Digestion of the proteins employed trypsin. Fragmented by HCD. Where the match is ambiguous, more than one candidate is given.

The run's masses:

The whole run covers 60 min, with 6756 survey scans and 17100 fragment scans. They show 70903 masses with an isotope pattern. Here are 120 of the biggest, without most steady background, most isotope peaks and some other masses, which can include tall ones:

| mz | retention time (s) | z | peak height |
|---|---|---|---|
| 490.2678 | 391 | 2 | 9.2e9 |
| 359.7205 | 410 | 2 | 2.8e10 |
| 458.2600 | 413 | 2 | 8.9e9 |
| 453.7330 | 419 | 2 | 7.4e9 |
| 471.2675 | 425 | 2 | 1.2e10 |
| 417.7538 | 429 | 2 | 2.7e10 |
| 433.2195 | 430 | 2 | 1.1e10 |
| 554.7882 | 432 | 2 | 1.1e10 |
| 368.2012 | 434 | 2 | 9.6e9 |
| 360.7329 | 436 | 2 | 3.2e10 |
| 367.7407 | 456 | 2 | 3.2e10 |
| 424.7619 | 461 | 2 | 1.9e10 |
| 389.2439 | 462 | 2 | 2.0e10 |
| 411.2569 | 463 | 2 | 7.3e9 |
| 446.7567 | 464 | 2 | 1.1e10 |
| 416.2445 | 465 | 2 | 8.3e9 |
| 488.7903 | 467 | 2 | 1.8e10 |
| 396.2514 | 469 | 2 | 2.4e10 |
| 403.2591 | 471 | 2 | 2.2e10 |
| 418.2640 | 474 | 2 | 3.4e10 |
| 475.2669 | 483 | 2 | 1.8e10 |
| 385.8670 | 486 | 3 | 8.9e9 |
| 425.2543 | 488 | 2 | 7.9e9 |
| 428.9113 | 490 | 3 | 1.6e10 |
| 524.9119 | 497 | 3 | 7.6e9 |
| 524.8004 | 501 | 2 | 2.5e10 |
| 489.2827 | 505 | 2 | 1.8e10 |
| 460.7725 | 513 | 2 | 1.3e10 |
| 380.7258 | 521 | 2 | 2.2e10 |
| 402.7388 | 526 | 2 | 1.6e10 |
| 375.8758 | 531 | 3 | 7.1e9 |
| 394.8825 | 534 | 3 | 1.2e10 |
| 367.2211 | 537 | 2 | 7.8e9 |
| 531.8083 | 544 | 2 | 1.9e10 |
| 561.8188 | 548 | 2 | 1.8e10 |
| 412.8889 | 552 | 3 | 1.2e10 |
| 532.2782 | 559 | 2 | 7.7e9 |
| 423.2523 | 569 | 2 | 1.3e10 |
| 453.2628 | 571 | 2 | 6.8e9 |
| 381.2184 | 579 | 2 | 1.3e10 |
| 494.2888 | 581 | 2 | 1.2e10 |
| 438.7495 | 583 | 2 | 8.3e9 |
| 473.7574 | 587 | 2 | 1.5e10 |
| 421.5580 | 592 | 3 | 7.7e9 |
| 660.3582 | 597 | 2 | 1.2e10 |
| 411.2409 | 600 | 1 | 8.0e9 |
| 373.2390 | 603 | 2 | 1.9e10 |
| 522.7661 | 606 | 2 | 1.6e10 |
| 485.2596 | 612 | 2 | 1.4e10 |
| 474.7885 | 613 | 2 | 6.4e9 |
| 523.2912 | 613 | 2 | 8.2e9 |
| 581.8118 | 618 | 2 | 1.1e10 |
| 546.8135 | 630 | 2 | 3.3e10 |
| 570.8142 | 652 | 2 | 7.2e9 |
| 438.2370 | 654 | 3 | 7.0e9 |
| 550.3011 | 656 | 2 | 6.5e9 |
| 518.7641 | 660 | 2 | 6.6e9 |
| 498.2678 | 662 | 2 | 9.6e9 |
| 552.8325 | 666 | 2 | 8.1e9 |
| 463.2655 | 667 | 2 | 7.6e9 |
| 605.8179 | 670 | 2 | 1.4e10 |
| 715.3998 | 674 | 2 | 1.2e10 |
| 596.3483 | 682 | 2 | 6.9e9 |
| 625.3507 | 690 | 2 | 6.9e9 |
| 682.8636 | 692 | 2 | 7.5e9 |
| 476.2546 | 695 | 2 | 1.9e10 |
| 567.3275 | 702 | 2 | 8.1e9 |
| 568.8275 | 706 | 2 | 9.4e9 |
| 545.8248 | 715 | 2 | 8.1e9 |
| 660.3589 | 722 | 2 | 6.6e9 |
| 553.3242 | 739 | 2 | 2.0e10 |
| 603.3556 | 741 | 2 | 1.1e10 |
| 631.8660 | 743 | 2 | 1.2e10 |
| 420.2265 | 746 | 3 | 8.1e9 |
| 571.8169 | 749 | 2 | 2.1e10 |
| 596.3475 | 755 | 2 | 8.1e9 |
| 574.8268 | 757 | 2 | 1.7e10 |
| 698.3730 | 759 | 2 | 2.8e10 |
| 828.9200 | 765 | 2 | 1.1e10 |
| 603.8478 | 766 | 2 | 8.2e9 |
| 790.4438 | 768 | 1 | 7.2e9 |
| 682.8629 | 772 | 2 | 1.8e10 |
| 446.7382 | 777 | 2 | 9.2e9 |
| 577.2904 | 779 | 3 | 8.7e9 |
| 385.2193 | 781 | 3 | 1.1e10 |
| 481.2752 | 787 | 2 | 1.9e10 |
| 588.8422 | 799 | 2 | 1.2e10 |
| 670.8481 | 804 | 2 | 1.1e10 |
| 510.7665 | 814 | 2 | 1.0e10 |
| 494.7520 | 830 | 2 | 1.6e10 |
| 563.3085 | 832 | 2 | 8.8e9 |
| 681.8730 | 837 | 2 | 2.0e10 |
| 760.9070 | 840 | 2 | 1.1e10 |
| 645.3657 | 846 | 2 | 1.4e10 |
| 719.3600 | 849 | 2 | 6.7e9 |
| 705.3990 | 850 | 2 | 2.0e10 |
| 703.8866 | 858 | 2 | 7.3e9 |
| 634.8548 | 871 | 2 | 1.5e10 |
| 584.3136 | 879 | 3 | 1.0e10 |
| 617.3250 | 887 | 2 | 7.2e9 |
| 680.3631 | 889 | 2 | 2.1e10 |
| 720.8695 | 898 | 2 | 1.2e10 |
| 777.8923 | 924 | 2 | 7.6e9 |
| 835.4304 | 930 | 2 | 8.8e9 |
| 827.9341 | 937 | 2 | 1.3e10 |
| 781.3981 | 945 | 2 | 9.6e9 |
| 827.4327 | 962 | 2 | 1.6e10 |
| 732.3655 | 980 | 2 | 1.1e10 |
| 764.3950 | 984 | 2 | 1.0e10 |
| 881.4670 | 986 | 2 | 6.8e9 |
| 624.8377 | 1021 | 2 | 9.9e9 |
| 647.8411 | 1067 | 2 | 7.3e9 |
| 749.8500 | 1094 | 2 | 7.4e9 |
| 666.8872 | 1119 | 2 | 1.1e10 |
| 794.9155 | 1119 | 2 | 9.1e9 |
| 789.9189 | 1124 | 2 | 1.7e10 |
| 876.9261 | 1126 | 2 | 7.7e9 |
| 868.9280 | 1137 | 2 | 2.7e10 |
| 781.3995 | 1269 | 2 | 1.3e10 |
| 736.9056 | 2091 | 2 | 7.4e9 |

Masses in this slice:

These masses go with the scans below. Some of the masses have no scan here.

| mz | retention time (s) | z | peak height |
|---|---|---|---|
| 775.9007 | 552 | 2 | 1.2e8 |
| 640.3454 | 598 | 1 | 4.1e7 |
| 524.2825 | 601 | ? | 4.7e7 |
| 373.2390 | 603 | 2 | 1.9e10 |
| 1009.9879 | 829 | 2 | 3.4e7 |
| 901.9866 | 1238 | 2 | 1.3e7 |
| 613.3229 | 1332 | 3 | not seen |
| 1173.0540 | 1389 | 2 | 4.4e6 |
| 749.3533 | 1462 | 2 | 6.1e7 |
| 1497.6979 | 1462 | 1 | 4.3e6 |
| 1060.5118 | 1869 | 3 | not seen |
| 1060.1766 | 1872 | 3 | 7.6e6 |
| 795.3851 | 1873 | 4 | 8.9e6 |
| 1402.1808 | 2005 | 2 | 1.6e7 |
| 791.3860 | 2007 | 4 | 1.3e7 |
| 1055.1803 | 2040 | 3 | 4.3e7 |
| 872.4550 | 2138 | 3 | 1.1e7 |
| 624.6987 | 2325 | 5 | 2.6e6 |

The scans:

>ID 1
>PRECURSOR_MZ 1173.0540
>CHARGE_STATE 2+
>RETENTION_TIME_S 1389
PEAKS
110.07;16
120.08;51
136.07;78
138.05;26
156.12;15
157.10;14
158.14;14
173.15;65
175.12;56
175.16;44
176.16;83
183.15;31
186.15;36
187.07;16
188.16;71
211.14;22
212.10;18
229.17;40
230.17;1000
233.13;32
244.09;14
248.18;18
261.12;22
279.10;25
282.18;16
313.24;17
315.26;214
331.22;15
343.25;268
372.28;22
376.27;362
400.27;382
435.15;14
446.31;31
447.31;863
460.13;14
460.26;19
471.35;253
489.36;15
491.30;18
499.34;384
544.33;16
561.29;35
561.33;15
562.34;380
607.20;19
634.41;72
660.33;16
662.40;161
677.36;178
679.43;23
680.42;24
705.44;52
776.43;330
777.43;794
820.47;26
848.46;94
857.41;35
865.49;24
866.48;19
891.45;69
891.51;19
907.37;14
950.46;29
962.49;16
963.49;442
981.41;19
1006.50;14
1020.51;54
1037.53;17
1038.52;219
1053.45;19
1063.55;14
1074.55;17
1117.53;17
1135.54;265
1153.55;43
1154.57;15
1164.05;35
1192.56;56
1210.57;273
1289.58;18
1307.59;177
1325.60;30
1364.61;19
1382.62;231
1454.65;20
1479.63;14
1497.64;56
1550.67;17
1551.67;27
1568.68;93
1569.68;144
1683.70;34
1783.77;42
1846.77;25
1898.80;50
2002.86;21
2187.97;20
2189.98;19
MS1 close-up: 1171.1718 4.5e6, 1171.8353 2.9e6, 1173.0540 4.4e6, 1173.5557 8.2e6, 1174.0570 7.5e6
Best match: (+229.16)-LGVYDADGDGDFDVDDAK(+229.16) (prob. 0.99)
Peaks accounted for: 230.17: whole tag | 447.31: y2 | 777.43: b5 | 963.49: b7 | 499.34: b3 | 400.27: b2 | 562.34: y3 | 376.27: y1 | 776.43: y5 | 1210.57: y9 | 343.25: b1 | 1135.54: b9 | 471.35: a3 | 1382.62: y11 | 1038.52: y7 | 315.26: a1 | 677.36: y4 | 1307.59: b11 | 662.40: b4 | 1569.68: b13 | 848.46: b6 | 1568.68: y13 | 136.07: imm Y | 634.41: a4 | 891.45: y6 | 1192.56: b10 | 1497.64: y12 | 1020.51: b8 | 120.08: imm F | 1898.80: b16 | 1153.55: y8 | 1783.77: b15 | 1164.05: prec-H2O^2+ | 1683.70: y14 | 1325.60: y10 | 1551.67: b13-H2O | 820.47: a6 | 1846.77: y15 | 279.10: int. YD | 372.28: a2 | 2002.86: y17 | 1454.65: b12 | 1364.61: y11-H2O | 1289.58: b11-H2O | 1550.67: y13-H2O | 1117.53: b9-H2O | 660.33: y4-NH3 | 187.07: int. DA | 544.33: y3-H2O | 1479.63: y12-H2O | 244.09: int. ADG | 435.15: int. DGDF | 157.10: int. GV

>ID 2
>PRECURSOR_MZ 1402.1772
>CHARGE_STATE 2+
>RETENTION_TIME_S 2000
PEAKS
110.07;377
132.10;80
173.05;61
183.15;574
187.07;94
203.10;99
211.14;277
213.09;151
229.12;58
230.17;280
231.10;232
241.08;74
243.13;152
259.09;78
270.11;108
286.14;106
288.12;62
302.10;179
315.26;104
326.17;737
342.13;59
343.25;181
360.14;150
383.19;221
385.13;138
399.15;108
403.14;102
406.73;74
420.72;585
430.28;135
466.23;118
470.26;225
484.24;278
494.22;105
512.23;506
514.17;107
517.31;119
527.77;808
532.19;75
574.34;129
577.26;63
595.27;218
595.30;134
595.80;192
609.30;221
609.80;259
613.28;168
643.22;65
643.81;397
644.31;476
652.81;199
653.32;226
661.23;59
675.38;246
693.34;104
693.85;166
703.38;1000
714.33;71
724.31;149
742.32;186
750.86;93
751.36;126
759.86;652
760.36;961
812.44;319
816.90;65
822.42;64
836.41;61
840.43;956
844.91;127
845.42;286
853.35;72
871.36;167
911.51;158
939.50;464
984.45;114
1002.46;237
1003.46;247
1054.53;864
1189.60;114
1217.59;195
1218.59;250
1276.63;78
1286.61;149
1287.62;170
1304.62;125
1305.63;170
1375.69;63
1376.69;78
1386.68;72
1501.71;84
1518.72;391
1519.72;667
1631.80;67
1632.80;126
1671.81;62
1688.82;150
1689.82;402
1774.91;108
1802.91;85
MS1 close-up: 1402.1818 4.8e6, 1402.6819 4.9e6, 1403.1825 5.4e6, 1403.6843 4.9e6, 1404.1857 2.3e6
Best match: (+229.16)-LSSGEHVDYSVDIGIPLDGETEEL (prob. 0.99)
Peaks accounted for: 703.38: b5 | 760.36: b12^2+ isotope | 840.43: b6 | 1054.53: b8 | 326.17: int. PLD | 1519.72: b12 isotope | 759.86: b12^2+ | 512.23: int. PLDGE | 939.50: b7 | 1518.72: b12 | 110.07: imm H | 812.44: a6 | 230.17: whole tag | 1218.59: b9 isotope | 1003.46: y9 isotope | 675.38: a5 | 1002.46: y9 | 383.19: int. PLDG | 1217.59: b9 | 343.25: b1 | 302.10: int. DGE | 1287.62: b10-H2O isotope | 1305.63: b10 isotope | 613.28: int. PLDGET | 911.51: a7 | 243.13: y2-H2O | 360.14: int. ETE | 1688.82: b14 | 1286.61: b10-H2O | 430.28: b2 | 574.34: b4 | 844.91: b14^2+ | 751.36: b12-H2O^2+ isotope | 1632.80: b13 isotope | 1304.62: b10 | 517.31: b3 | 984.45: y9-H2O | 1189.60: a9 | 270.11: int. GET-H2O | 286.14: int. DIG | 315.26: a1 | 403.14: int. DGET | 750.86: b12-H2O^2+ | 132.10: y1 | 1276.63: a10 | 1631.80: b13 | 822.42: b6-H2O | 288.12: int. GET | 342.13: int. ETE-H2O

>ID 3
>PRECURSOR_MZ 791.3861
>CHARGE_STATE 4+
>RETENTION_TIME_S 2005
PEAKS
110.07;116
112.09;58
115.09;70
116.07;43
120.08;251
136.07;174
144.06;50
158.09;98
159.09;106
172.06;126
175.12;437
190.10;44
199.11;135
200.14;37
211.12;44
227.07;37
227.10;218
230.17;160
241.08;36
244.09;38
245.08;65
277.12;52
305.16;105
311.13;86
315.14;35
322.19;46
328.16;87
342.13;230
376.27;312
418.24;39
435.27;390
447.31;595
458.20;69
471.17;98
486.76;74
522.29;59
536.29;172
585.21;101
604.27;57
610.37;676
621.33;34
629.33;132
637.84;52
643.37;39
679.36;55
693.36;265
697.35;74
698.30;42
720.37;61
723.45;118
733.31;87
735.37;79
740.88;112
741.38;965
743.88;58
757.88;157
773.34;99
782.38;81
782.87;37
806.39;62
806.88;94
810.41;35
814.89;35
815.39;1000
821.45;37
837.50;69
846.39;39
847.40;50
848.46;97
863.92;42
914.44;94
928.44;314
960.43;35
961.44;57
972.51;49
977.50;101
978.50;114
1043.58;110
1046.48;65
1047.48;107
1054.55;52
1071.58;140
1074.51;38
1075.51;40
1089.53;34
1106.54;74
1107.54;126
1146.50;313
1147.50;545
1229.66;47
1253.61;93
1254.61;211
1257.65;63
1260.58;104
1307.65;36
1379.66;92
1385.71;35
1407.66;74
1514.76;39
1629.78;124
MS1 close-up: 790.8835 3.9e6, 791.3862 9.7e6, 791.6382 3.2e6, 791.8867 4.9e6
Best match: (+229.16)-QREPTMVWQEDPEPEDENLYAK(+229.16) (prob. 0.99)
Peaks accounted for: 815.39: b11^2+ | 610.37: y3 | 447.31: y2 | 928.44: b13^2+ | 376.27: y1 | 693.36: b9^2+ | 342.13: int. EDP | 136.07: imm Y | 536.29: b7^2+ | 230.17: whole tag | 757.88: b10^2+ | 1071.58: b7 | 629.33: b8^2+ | 1629.78: b11 | 723.45: y4 | 1043.58: a7 | 159.09: imm W | 1260.58: y19^2+ | 585.21: int. PEDEN | 471.17: int. EDPE | 806.88: b11-NH3^2+ | 486.76: b6^2+ | 837.50: y5 | 1046.48: y15^2+ | 1257.65: b8 | 806.39: b11-H2O^2+ | 112.09: imm R-NH3 | 1054.55: b7-NH3 | 972.51: b6 | 1229.66: a8 | 322.19: b3^2+ | 698.30: int. PEDENL | 863.92: b12^2+ | 643.37: b3 | 1514.76: b10 | 1385.71: b9

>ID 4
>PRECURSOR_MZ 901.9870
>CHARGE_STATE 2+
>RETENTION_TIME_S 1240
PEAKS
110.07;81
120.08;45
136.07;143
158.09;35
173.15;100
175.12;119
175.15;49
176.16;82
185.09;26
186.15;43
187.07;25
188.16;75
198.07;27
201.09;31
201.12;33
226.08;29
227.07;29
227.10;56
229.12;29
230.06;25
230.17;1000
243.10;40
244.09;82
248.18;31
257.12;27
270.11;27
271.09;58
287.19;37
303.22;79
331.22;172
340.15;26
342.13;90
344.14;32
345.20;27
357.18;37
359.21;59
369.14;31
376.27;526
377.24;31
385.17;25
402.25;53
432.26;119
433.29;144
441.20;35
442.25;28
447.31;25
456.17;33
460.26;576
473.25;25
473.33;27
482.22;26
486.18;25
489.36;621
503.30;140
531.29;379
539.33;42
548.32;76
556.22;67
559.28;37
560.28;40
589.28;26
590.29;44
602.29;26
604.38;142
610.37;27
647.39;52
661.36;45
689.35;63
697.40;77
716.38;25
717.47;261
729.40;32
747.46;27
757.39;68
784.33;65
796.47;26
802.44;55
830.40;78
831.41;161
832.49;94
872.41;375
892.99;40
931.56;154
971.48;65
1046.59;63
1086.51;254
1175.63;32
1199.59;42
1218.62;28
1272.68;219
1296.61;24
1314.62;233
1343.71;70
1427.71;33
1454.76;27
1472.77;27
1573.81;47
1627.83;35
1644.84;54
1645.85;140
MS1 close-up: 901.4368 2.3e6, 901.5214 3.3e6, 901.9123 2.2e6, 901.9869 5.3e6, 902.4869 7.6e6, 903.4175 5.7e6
Best match: (+229.16)-TEAPEDVDLDLK(+229.16) (prob. 0.99)
Peaks accounted for: 230.17: whole tag | 489.36: y2 | 460.26: b2 | 376.27: y1 | 531.29: b3 | 872.41: b6 | 717.47: y4 | 1086.51: b8 | 1314.62: b10 | 1272.68: y9 | 331.22: b1 | 931.56: y6 | 604.38: y3 | 503.30: a3 | 432.26: a2 | 832.49: y5 | 342.13: int. PED | 303.22: a1 | 1343.71: y10 | 757.39: b5 | 556.22: int. PEDVD | 971.48: b7 | 1046.59: y7 | 227.10: int. PE | 1199.59: b9 | 892.99: prec-H2O^2+ | 441.20: int. PEDV | 1427.71: b11 | 201.12: int. DL-CO | 344.14: int. EDV | 729.40: a5 | 1175.63: y8 | 201.09: int. EA | 229.12: int. DL | 442.25: b2-H2O | 1472.77: y11 | 1296.61: b10-H2O

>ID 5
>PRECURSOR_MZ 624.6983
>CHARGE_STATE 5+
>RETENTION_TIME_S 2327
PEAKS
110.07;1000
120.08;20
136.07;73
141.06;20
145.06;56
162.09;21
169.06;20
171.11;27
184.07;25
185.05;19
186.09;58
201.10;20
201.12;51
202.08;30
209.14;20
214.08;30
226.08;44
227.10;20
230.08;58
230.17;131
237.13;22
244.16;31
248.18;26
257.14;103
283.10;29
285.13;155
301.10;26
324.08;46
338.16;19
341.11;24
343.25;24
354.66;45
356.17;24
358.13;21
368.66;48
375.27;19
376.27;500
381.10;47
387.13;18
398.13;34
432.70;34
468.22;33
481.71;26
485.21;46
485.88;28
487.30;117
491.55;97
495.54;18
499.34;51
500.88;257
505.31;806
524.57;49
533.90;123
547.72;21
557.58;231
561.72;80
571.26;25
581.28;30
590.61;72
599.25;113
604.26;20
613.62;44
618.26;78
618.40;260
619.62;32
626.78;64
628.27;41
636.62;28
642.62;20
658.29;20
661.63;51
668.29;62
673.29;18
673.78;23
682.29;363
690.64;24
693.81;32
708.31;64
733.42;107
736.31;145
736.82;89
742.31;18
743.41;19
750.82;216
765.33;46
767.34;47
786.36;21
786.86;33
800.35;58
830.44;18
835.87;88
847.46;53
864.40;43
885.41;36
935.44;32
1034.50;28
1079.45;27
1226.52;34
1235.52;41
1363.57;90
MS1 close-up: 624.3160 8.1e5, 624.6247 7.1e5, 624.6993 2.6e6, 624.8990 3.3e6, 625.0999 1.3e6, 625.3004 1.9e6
Best match: HFAENHPEC(+57.02)LQHVAVSSGSGQNDLEK(+229.16) (prob. 0.99)
Peaks accounted for: 110.07: imm H | 505.31: y2 | 376.27: y1 | 682.29: b11^2+ | 618.40: y3 | 500.88: b12^3+ | 557.58: b14^3+ | 750.82: b12^2+ | 285.13: b2 | 736.31: b6 | 230.17: whole tag | 533.90: b13^3+ | 487.30: y2-H2O | 599.25: b5 | 733.42: y4 | 257.14: a2 | 1363.57: b11 | 835.87: b14^2+ | 561.72: b9^2+ | 618.26: b10^2+ | 590.61: b15^3+ | 708.31: a6 | 186.09: int. GQ | 230.08: int. ND | 800.35: b13^2+ | 145.06: int. SG | 847.46: y5 | 368.66: b6^2+ | 765.33: int. PEC(+57.02)LQH | 485.21: b4 | 1235.52: b10 | 628.27: int. PEC(+57.02)LQ | 885.41: b15^2+ | 619.62: b16^3+ | 244.16: y2-H2O^2+ | 202.08: int. GSG | 171.11: int. VA | 481.71: b8^2+ | 571.26: a5 | 184.07: int. GSG-H2O | 356.17: b3 | 673.78: b11-NH3^2+ | 237.13: int. HV | 358.13: int. QND | 120.08: imm F | 227.10: int. PE | 209.14: int. HV-CO | 338.16: b3-H2O | 830.44: y5-NH3 | 673.29: b11-H2O^2+ | 742.31: b12-NH3^2+ | 387.13: int. PEC(+57.02)

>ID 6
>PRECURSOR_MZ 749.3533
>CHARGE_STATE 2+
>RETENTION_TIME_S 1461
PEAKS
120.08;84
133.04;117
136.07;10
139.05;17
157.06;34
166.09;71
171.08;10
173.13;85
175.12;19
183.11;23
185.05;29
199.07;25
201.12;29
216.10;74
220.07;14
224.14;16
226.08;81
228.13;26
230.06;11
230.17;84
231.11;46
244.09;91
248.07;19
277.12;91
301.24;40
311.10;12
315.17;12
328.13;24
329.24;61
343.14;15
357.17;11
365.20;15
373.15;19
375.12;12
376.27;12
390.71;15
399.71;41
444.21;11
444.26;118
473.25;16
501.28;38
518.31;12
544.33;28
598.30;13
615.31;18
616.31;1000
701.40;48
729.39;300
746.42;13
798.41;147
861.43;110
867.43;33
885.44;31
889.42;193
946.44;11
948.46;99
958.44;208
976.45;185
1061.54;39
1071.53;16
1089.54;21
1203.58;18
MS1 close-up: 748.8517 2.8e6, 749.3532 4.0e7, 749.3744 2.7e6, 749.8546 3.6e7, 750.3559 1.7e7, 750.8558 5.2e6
Best match: (+229.16)-VDGDIC(+57.02)SLNEF (prob. 0.99)
Peaks accounted for: 616.31: b4 | 729.39: b5 | 958.44: b7-H2O | 889.42: b6 | 976.45: b7 | 444.26: b2 | 133.04: imm C(cam) | 861.43: a6 | 948.46: a7 | 244.09: int. NE | 277.12: y2-H2O | 173.13: int. SL-CO | 120.08: imm F | 230.17: whole tag | 226.08: int. NE-H2O | 216.10: int. NE-CO | 166.09: y1 | 329.24: b1 | 701.40: a5 | 301.24: a1 | 1061.54: a8 | 501.28: b3 | 201.12: int. SL | 228.13: int. LN | 183.11: int. SL-H2O | 1089.54: b8 | 248.07: int. C(+57.02)S | 1203.58: b9 | 1071.53: b8-H2O | 220.07: int. C(+57.02)S-CO | 598.30: b4-H2O | 315.17: int. SLN | 444.21: int. SLNE | 230.06: int. C(+57.02)S-H2O | 357.17: int. LNE

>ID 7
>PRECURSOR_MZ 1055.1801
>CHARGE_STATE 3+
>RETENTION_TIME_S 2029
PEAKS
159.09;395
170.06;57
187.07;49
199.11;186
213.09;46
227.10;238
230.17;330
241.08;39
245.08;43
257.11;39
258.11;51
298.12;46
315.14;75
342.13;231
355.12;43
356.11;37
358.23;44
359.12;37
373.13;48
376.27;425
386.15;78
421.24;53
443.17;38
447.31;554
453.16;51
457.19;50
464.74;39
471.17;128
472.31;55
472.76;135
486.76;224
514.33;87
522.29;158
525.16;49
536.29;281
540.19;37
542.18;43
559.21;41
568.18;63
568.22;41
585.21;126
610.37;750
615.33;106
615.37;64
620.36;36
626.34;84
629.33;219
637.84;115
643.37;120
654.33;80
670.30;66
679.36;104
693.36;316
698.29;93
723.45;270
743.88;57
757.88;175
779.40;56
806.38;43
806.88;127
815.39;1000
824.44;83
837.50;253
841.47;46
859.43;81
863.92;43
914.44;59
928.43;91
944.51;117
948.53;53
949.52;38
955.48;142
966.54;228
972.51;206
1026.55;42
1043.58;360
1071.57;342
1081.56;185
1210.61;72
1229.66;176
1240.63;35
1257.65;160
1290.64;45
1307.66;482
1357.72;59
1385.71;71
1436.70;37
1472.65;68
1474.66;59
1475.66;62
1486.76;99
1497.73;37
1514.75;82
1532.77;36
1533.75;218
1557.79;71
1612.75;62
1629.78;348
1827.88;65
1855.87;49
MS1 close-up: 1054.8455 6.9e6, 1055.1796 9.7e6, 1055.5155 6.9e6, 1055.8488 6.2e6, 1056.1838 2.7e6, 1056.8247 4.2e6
Best match: (+229.16)-QREPTMVWQEDPEPEDENLYAK(+229.16) via the M+1 peak (prob. 0.99)
Peaks accounted for: 815.39: b11^2+ | 610.37: y3 | 447.31: y2 | 1307.66: y9 | 376.27: y1 | 159.09: imm W | 1043.58: a7 | 1629.78: b11 | 1071.57: b7 | 230.17: whole tag | 693.36: b9^2+ | 536.29: b7^2+ | 723.45: y4 | 837.50: y5 | 227.10: int. EP | 342.13: int. EDP | 966.54: y6 | 486.76: b6^2+ | 629.33: b8^2+ | 1533.75: y11 | 972.51: b6 | 199.11: int. PT | 1081.56: y7 | 1229.66: a8 | 757.88: b10^2+ | 1257.65: b8 | 955.48: b6-NH3 | 471.17: int. EDPE | 806.88: b11-NH3^2+ | 585.21: int. PEDEN | 643.37: b3 | 944.51: a6 | 1486.76: a10 | 698.29: int. PEDENL | 514.33: b2 | 626.34: b3-NH3 | 824.44: b5-NH3 | 1514.75: b10 | 654.33: y9^2+ | 315.14: int. WQ | 1210.61: y8 | 1385.71: b9 | 1827.88: a13 | 615.37: a3 | 1612.75: b11-NH3 | 1357.72: a9 | 948.53: y6-H2O | 421.24: b5^2+ | 258.11: int. QE | 1855.87: b13 | 373.13: int. QED | 841.47: b5 | 213.09: int. DP | 1290.64: y9-NH3 | 358.23: b1 | 245.08: int. ED | 355.12: int. QED-H2O | 806.38: b11-H2O^2+ | 863.92: b12^2+ | 559.21: int. WQED | 568.22: int. PEPED | 949.52: y6-NH3 | 359.12: int. DEN | 1436.70: y10 | 1497.73: b10-NH3 | 1240.63: b8-NH3

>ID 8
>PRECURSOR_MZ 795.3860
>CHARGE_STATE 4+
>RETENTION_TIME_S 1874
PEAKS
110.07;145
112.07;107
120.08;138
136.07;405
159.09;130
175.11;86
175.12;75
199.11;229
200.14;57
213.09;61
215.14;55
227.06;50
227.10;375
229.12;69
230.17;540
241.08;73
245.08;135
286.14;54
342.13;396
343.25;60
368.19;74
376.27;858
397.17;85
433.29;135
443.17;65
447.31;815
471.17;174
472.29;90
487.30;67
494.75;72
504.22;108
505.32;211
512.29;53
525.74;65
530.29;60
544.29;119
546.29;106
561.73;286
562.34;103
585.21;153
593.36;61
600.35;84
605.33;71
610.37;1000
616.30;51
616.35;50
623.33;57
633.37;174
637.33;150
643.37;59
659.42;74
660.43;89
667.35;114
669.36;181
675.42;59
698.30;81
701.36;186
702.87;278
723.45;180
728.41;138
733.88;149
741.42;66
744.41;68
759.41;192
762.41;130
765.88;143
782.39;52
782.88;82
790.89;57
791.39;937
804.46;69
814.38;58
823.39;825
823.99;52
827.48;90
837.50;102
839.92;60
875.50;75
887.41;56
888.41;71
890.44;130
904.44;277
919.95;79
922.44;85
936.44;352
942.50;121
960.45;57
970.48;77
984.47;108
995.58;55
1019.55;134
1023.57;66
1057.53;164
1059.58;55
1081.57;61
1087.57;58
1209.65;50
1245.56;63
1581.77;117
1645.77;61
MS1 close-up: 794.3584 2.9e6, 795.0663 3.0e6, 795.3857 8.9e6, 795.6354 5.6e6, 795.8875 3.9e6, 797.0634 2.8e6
Relative to scan 3, the neutral mass is about 16.00 Da heavier. Recurring here: scan 3's b3, y1, y2, y3, y4 and y5. Moved by the same mass, divided by the ion's charge: that scan's b6^2+ to 494.75, b7 to 1087.57, b7^2+ to 544.29, b8^2+ to 637.33, b9^2+ to 701.36.
Best match: (+229.16)-QREPTM(+15.99)VWQEDPEPEDENLYAK(+229.16) (prob. 0.99)
Peaks accounted for: 610.37: y3 | 376.27: y1 | 823.39: b11^2+ | 447.31: y2 | 230.17: whole tag | 136.07: imm Y | 342.13: int. EDP | 936.44: b13^2+ | 701.36: b9^2+ | 723.45: y4 | 471.17: int. EDPE | 585.21: int. PEDEN | 637.33: b8^2+ | 765.88: b10^2+ | 159.09: imm W | 544.29: b7^2+ | 1581.77: b11-CH4SO | 837.50: y5 | 698.30: int. PEDENL | 494.75: b6^2+ | 1023.57: b7-CH4SO | 1081.57: y7 | 1645.77: b11 | 643.37: b3 | 814.38: b11-H2O^2+ | 1087.57: b7 | 790.89: prec-H2O^4+ | 1059.58: a7 | 1209.65: b8-CH4SO

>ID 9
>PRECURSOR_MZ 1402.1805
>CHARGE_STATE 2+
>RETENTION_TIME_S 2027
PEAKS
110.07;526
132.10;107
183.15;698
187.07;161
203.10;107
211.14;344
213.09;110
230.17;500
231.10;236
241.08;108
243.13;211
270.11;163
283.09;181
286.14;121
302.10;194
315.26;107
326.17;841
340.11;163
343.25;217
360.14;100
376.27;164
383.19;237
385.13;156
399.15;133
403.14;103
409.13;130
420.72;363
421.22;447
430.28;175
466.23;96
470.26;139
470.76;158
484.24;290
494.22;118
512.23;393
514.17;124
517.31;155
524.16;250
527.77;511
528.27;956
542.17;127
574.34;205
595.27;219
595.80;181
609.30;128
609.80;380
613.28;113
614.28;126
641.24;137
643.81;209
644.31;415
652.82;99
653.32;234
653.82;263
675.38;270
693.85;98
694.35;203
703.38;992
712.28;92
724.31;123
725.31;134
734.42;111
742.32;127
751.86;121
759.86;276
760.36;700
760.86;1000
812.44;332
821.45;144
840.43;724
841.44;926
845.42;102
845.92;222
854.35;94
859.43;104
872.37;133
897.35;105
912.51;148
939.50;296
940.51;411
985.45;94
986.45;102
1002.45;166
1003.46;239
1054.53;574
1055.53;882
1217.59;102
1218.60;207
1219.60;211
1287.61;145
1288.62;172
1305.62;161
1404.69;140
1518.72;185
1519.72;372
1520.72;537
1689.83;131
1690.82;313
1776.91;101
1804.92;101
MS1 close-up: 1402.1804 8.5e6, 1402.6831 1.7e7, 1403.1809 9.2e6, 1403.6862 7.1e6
Same precursor as scan 2 and at about the same time. Shared peaks include that scan's b6, b7, b8, b9, b12, b12^2+, y1 and y9.
Best match: (+229.16)-LSSGEHVDYSVDIGIPLDGETEEL (prob. 0.99)
Peaks accounted for: 703.38: b5 | 840.43: b6 | 1054.53: b8 | 110.07: imm H | 230.17: whole tag | 812.44: a6 | 939.50: b7 | 759.86: b12^2+ | 675.38: a5 | 343.25: b1 | 243.13: y2-H2O | 574.34: b4 | 1518.72: b12 | 430.28: b2 | 1002.45: y9 | 517.31: b3 | 315.26: a1 | 132.10: y1 | 1217.59: b9

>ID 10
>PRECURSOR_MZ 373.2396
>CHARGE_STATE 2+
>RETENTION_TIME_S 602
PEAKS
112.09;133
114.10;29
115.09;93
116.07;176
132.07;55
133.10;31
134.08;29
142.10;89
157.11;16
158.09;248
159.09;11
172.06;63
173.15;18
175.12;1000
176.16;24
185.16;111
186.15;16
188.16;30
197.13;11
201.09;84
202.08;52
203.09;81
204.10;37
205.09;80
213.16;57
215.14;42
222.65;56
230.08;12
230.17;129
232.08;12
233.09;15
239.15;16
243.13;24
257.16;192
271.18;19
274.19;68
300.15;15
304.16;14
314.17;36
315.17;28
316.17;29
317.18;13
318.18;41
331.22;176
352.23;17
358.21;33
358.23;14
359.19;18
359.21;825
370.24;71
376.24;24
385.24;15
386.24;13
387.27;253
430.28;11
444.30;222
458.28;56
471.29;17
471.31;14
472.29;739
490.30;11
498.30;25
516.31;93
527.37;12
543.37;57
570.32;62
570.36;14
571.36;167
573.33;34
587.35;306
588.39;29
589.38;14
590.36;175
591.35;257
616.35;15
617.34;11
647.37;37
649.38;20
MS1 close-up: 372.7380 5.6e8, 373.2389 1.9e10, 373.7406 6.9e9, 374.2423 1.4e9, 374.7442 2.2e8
Best match: unidentified

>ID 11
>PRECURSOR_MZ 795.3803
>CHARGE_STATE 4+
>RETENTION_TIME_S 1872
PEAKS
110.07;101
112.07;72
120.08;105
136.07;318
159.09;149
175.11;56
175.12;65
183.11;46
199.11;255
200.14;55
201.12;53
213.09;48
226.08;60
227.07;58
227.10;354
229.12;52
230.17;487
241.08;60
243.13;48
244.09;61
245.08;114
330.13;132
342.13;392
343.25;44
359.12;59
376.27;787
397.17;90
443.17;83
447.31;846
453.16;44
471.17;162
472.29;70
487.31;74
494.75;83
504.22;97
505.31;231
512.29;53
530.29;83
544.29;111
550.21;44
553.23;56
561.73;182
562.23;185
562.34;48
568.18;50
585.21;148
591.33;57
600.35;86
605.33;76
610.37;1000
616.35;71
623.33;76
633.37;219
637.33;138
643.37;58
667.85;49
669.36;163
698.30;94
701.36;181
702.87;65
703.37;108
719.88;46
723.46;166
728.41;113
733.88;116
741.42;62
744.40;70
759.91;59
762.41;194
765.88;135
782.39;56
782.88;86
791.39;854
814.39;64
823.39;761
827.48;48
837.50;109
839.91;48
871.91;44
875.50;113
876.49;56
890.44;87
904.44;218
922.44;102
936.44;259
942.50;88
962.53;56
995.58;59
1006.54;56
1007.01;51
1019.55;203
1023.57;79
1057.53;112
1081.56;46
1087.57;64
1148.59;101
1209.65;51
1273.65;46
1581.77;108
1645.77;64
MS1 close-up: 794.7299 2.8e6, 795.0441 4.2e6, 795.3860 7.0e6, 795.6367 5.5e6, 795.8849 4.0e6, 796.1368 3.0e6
The same precursor as scan 8 and at about the same time. Shared peaks include that scan's b11^2+, b13^2+, y1, y2, y3, y4, y5 and y7.
Best match: (+229.16)-QREPTM(+15.99)VWQEDPEPEDENLYAK(+229.16) (prob. 0.90)
Peaks accounted for: 610.37: y3 | 447.31: y2 | 376.27: y1 | 823.39: b11^2+ | 230.17: whole tag | 342.13: int. EDP | 136.07: imm Y | 936.44: b13^2+ | 701.36: b9^2+ | 723.46: y4 | 471.17: int. EDPE | 159.09: imm W | 585.21: int. PEDEN | 637.33: b8^2+ | 765.88: b10^2+ | 544.29: b7^2+ | 837.50: y5 | 1581.77: b11-CH4SO | 698.30: int. PEDENL | 494.75: b6^2+ | 1023.57: b7-CH4SO | 814.39: b11-H2O^2+ | 1087.57: b7 | 1645.77: b11 | 359.12: int. DEN | 643.37: b3 | 1209.65: b8-CH4SO | 1273.65: b8 | 1081.56: y7 | 871.91: b12^2+

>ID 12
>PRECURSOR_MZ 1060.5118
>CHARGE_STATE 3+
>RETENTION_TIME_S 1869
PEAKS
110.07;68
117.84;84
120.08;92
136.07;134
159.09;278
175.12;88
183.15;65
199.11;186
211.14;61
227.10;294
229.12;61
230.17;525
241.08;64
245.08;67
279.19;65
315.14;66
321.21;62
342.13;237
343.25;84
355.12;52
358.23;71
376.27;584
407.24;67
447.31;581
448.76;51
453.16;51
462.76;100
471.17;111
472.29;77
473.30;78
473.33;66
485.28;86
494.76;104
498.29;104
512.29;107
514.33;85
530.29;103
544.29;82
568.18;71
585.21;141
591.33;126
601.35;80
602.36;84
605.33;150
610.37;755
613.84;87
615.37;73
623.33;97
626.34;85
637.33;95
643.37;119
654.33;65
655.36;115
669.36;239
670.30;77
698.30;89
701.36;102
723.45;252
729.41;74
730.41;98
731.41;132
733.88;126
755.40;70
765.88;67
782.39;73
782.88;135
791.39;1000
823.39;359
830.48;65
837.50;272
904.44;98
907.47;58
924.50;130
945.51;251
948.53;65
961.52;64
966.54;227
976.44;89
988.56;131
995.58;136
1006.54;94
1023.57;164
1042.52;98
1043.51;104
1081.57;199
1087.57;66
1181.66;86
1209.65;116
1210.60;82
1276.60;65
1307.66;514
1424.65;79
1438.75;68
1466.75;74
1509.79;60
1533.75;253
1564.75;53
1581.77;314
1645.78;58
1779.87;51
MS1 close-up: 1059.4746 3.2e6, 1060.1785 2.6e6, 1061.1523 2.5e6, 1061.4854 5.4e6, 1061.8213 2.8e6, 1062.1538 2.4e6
Best match: (+229.16)-QREPTM(+15.99)VWQEDPEPEDENLYAK(+229.16) via the M+1 peak (prob. 0.95)
Peaks accounted for: 610.37: y3 | 376.27: y1 | 447.31: y2 | 230.17: whole tag | 1307.66: y9 | 823.39: b11^2+ | 1581.77: b11-CH4SO | 227.10: int. EP | 159.09: imm W | 837.50: y5 | 1533.75: y11 | 723.45: y4 | 342.13: int. EDP | 966.54: y6 | 1081.57: y7 | 199.11: int. PT | 1023.57: b7-CH4SO | 585.21: int. PEDEN | 136.07: imm Y | 924.50: b6-CH4SO | 643.37: b3 | 1209.65: b8-CH4SO | 471.17: int. EDPE | 494.76: b6^2+ | 701.36: b9^2+ | 637.33: b8^2+ | 976.44: b14-NH3^2+ | 698.30: int. PEDENL | 514.33: b2 | 626.34: b3-NH3 | 544.29: b7^2+ | 1210.60: y8 | 1466.75: b10-CH4SO | 615.37: a3 | 358.23: b1 | 765.88: b10^2+ | 245.08: int. ED | 1087.57: b7 | 315.14: int. WQ | 948.53: y6-H2O | 654.33: y9^2+ | 1645.78: b11

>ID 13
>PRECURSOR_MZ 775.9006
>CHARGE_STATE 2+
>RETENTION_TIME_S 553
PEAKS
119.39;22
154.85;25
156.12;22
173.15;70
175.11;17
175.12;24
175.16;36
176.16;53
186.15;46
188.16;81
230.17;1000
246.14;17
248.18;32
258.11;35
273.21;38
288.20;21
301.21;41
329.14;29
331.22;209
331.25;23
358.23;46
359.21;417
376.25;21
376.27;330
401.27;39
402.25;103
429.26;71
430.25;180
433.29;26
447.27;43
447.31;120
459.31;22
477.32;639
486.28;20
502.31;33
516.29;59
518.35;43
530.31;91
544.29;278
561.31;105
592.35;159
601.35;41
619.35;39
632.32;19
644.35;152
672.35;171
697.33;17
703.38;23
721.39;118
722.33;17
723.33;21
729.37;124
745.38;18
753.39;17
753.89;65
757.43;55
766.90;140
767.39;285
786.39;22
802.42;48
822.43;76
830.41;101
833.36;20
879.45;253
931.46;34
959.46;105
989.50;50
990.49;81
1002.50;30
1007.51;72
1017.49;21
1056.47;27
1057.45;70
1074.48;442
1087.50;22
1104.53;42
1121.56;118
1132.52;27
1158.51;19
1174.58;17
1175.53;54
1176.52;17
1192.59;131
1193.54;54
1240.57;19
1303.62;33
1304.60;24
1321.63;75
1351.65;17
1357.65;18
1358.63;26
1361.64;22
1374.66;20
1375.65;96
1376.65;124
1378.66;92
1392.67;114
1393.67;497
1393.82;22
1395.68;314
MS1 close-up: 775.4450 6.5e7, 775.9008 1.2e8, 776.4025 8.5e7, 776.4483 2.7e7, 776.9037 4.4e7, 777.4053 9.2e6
Best match: (+229.16)-EANQGTEDTK(+229.16) (prob. 0.99)
Peaks accounted for: 230.17: whole tag | 477.32: y2 | 1074.48: b8 | 359.21: b1 | 376.27: y1 | 767.39: prec-NH3^2+ | 544.29: b3 | 879.45: y6 | 331.22: a1 | 430.25: b2 | 672.35: b4 | 592.35: y3 | 644.35: a4 | 766.90: prec-H2O^2+ | 1192.59: y9 | 729.37: b5 | 1121.56: y8 | 721.39: y4 | 959.46: b7 | 402.25: a2 | 830.41: b6 | 990.49: y7-NH3 | 822.43: y5 | 1007.51: y7 | 1057.45: b8-NH3 | 516.29: a3 | 1175.53: b9 | 989.50: y7-H2O | 802.42: a6 | 1104.53: y8-NH3 | 931.46: a7 | 1056.47: b8-H2O | 703.38: y4-H2O | 459.31: y2-H2O | 1158.51: b9-NH3 | 1174.58: y9-H2O

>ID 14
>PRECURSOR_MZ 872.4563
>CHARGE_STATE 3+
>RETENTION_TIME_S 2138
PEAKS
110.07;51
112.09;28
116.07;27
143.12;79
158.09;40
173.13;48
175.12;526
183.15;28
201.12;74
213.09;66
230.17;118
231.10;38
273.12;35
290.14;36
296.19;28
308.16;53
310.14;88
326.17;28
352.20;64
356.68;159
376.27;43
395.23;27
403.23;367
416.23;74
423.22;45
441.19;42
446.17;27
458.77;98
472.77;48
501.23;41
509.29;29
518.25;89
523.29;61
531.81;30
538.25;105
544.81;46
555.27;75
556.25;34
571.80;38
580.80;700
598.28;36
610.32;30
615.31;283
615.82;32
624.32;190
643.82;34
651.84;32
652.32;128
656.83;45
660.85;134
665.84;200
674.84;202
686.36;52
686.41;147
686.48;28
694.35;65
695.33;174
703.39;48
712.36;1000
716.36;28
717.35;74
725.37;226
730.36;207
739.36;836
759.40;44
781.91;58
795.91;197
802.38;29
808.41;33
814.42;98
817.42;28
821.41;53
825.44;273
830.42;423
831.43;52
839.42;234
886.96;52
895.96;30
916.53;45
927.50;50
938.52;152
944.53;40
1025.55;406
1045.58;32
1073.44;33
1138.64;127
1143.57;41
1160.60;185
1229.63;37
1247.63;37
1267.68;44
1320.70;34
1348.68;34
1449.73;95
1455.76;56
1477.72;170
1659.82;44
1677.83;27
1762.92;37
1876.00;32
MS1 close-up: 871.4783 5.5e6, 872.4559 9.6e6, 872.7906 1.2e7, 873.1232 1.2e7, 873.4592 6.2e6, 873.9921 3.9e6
Best match: (+229.16)-SRTEQLTDSTEISLLPPDIDR (prob. 0.99)
Peaks accounted for: 712.36: y6 | 739.36: b11^2+ | 580.80: b8^2+ | 175.12: y1 | 830.42: b13-H2O^2+ | 1025.55: y9 | 403.23: y3 | 615.31: y5 | 825.44: y7 | 839.42: b13^2+ | 730.36: b11-H2O^2+ | 674.84: b10^2+ | 665.84: b10-H2O^2+ | 795.91: b12^2+ | 624.32: b9^2+ | 1160.60: b8 | 695.33: y6-NH3 | 1477.72: b11 | 356.68: y6^2+ | 938.52: y8 | 1138.64: y10 | 230.17: whole tag | 538.25: int. PPDID | 814.42: b5-NH3 | 1449.73: a11 | 518.25: y4 | 310.14: int. PPD | 416.23: b5^2+ | 201.12: int. IS | 213.09: int. PD | 694.35: y6-H2O | 352.20: b4^2+ | 523.29: b7^2+ | 1455.76: y13 | 308.16: y5^2+ | 686.36: b4-NH3 | 886.96: b14-H2O^2+ | 927.50: b6-NH3 | 173.13: int. IS-CO | 703.39: b4 | 472.77: b6^2+ | 916.53: a6 | 423.22: int. LPPD | 1659.82: b13-H2O | 1267.68: y11 | 441.19: int. PDID | 501.23: y4-NH3 | 1143.57: b8-NH3 | 158.09: y1-NH3 | 944.53: b6 | 571.80: b8-H2O^2+ | 231.10: int. TE | 1229.63: b9-H2O | 1247.63: b9 | 598.28: y5-NH3 | 290.14: y2 | 273.12: y2-NH3 | 1348.68: b10 | 808.41: y7-NH3 | 1045.58: b7 | 895.96: b14^2+ | 112.09: imm R-NH3 | 326.17: int. PDI | 1677.83: b13

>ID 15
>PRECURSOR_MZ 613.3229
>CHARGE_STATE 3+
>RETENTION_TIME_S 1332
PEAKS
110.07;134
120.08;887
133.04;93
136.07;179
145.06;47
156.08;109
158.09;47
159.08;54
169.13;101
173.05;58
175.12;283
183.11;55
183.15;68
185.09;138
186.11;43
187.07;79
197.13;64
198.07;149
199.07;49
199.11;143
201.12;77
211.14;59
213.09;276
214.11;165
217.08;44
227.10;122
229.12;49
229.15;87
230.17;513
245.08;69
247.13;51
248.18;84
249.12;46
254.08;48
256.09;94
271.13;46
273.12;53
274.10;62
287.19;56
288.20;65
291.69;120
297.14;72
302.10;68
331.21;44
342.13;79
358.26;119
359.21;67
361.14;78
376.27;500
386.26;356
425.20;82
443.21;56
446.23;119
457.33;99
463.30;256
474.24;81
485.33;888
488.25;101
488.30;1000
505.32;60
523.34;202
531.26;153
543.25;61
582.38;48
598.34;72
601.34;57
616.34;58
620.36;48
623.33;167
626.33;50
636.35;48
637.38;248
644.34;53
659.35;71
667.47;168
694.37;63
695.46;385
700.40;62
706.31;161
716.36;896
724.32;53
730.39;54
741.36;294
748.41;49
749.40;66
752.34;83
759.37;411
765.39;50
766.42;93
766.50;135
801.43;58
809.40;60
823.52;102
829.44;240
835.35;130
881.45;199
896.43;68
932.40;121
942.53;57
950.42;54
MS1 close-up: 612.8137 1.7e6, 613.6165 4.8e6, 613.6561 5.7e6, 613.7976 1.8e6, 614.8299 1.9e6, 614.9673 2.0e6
Best match: (+229.16)-EEIDILSDAC(+57.02)SK(+229.16) (prob. 0.99)
Peaks accounted for: 716.36: b4 | 230.17: whole tag | 376.27: y1 | 463.30: y2 | 829.44: b5 | 623.33: y3 | 358.26: y1-H2O | 488.25: b2 | 133.04: imm C(cam) | 896.43: y6 | 359.21: b1 | 694.37: y4 | 809.40: y5 | 601.34: b3 | 942.53: b6 | 331.21: a1

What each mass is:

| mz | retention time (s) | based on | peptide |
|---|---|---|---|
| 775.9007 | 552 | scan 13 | (+229.16)-EANQGTEDTK(+229.16) |
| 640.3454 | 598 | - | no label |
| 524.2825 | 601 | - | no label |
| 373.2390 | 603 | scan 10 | no label |
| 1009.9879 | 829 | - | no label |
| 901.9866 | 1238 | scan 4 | (+229.16)-TEAPEDVDLDLK(+229.16) |
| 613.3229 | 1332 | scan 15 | (+229.16)-EEIDILSDAC(+57.02)SK(+229.16) |
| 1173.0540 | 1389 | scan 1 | (+229.16)-LGVYDADGDGDFDVDDAK(+229.16) |
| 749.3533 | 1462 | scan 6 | (+229.16)-VDGDIC(+57.02)SLNEF |
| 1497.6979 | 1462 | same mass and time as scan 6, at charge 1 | (+229.16)-VDGDIC(+57.02)SLNEF |
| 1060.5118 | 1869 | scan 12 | (+229.16)-QREPTM(+15.99)VWQEDPEPEDENLYAK(+229.16) via the M+1 peak |
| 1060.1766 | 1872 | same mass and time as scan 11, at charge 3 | (+229.16)-QREPTM(+15.99)VWQEDPEPEDENLYAK(+229.16) |
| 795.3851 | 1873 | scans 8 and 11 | (+229.16)-QREPTM(+15.99)VWQEDPEPEDENLYAK(+229.16) |
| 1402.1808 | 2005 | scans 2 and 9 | (+229.16)-LSSGEHVDYSVDIGIPLDGETEEL |
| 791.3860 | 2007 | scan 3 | (+229.16)-QREPTMVWQEDPEPEDENLYAK(+229.16) |
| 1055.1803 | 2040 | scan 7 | (+229.16)-QREPTMVWQEDPEPEDENLYAK(+229.16) via the M+1 peak |
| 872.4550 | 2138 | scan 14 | (+229.16)-SRTEQLTDSTEISLLPPDIDR |
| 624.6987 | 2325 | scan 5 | HFAENHPEC(+57.02)LQHVAVSSGSGQNDLEK(+229.16) |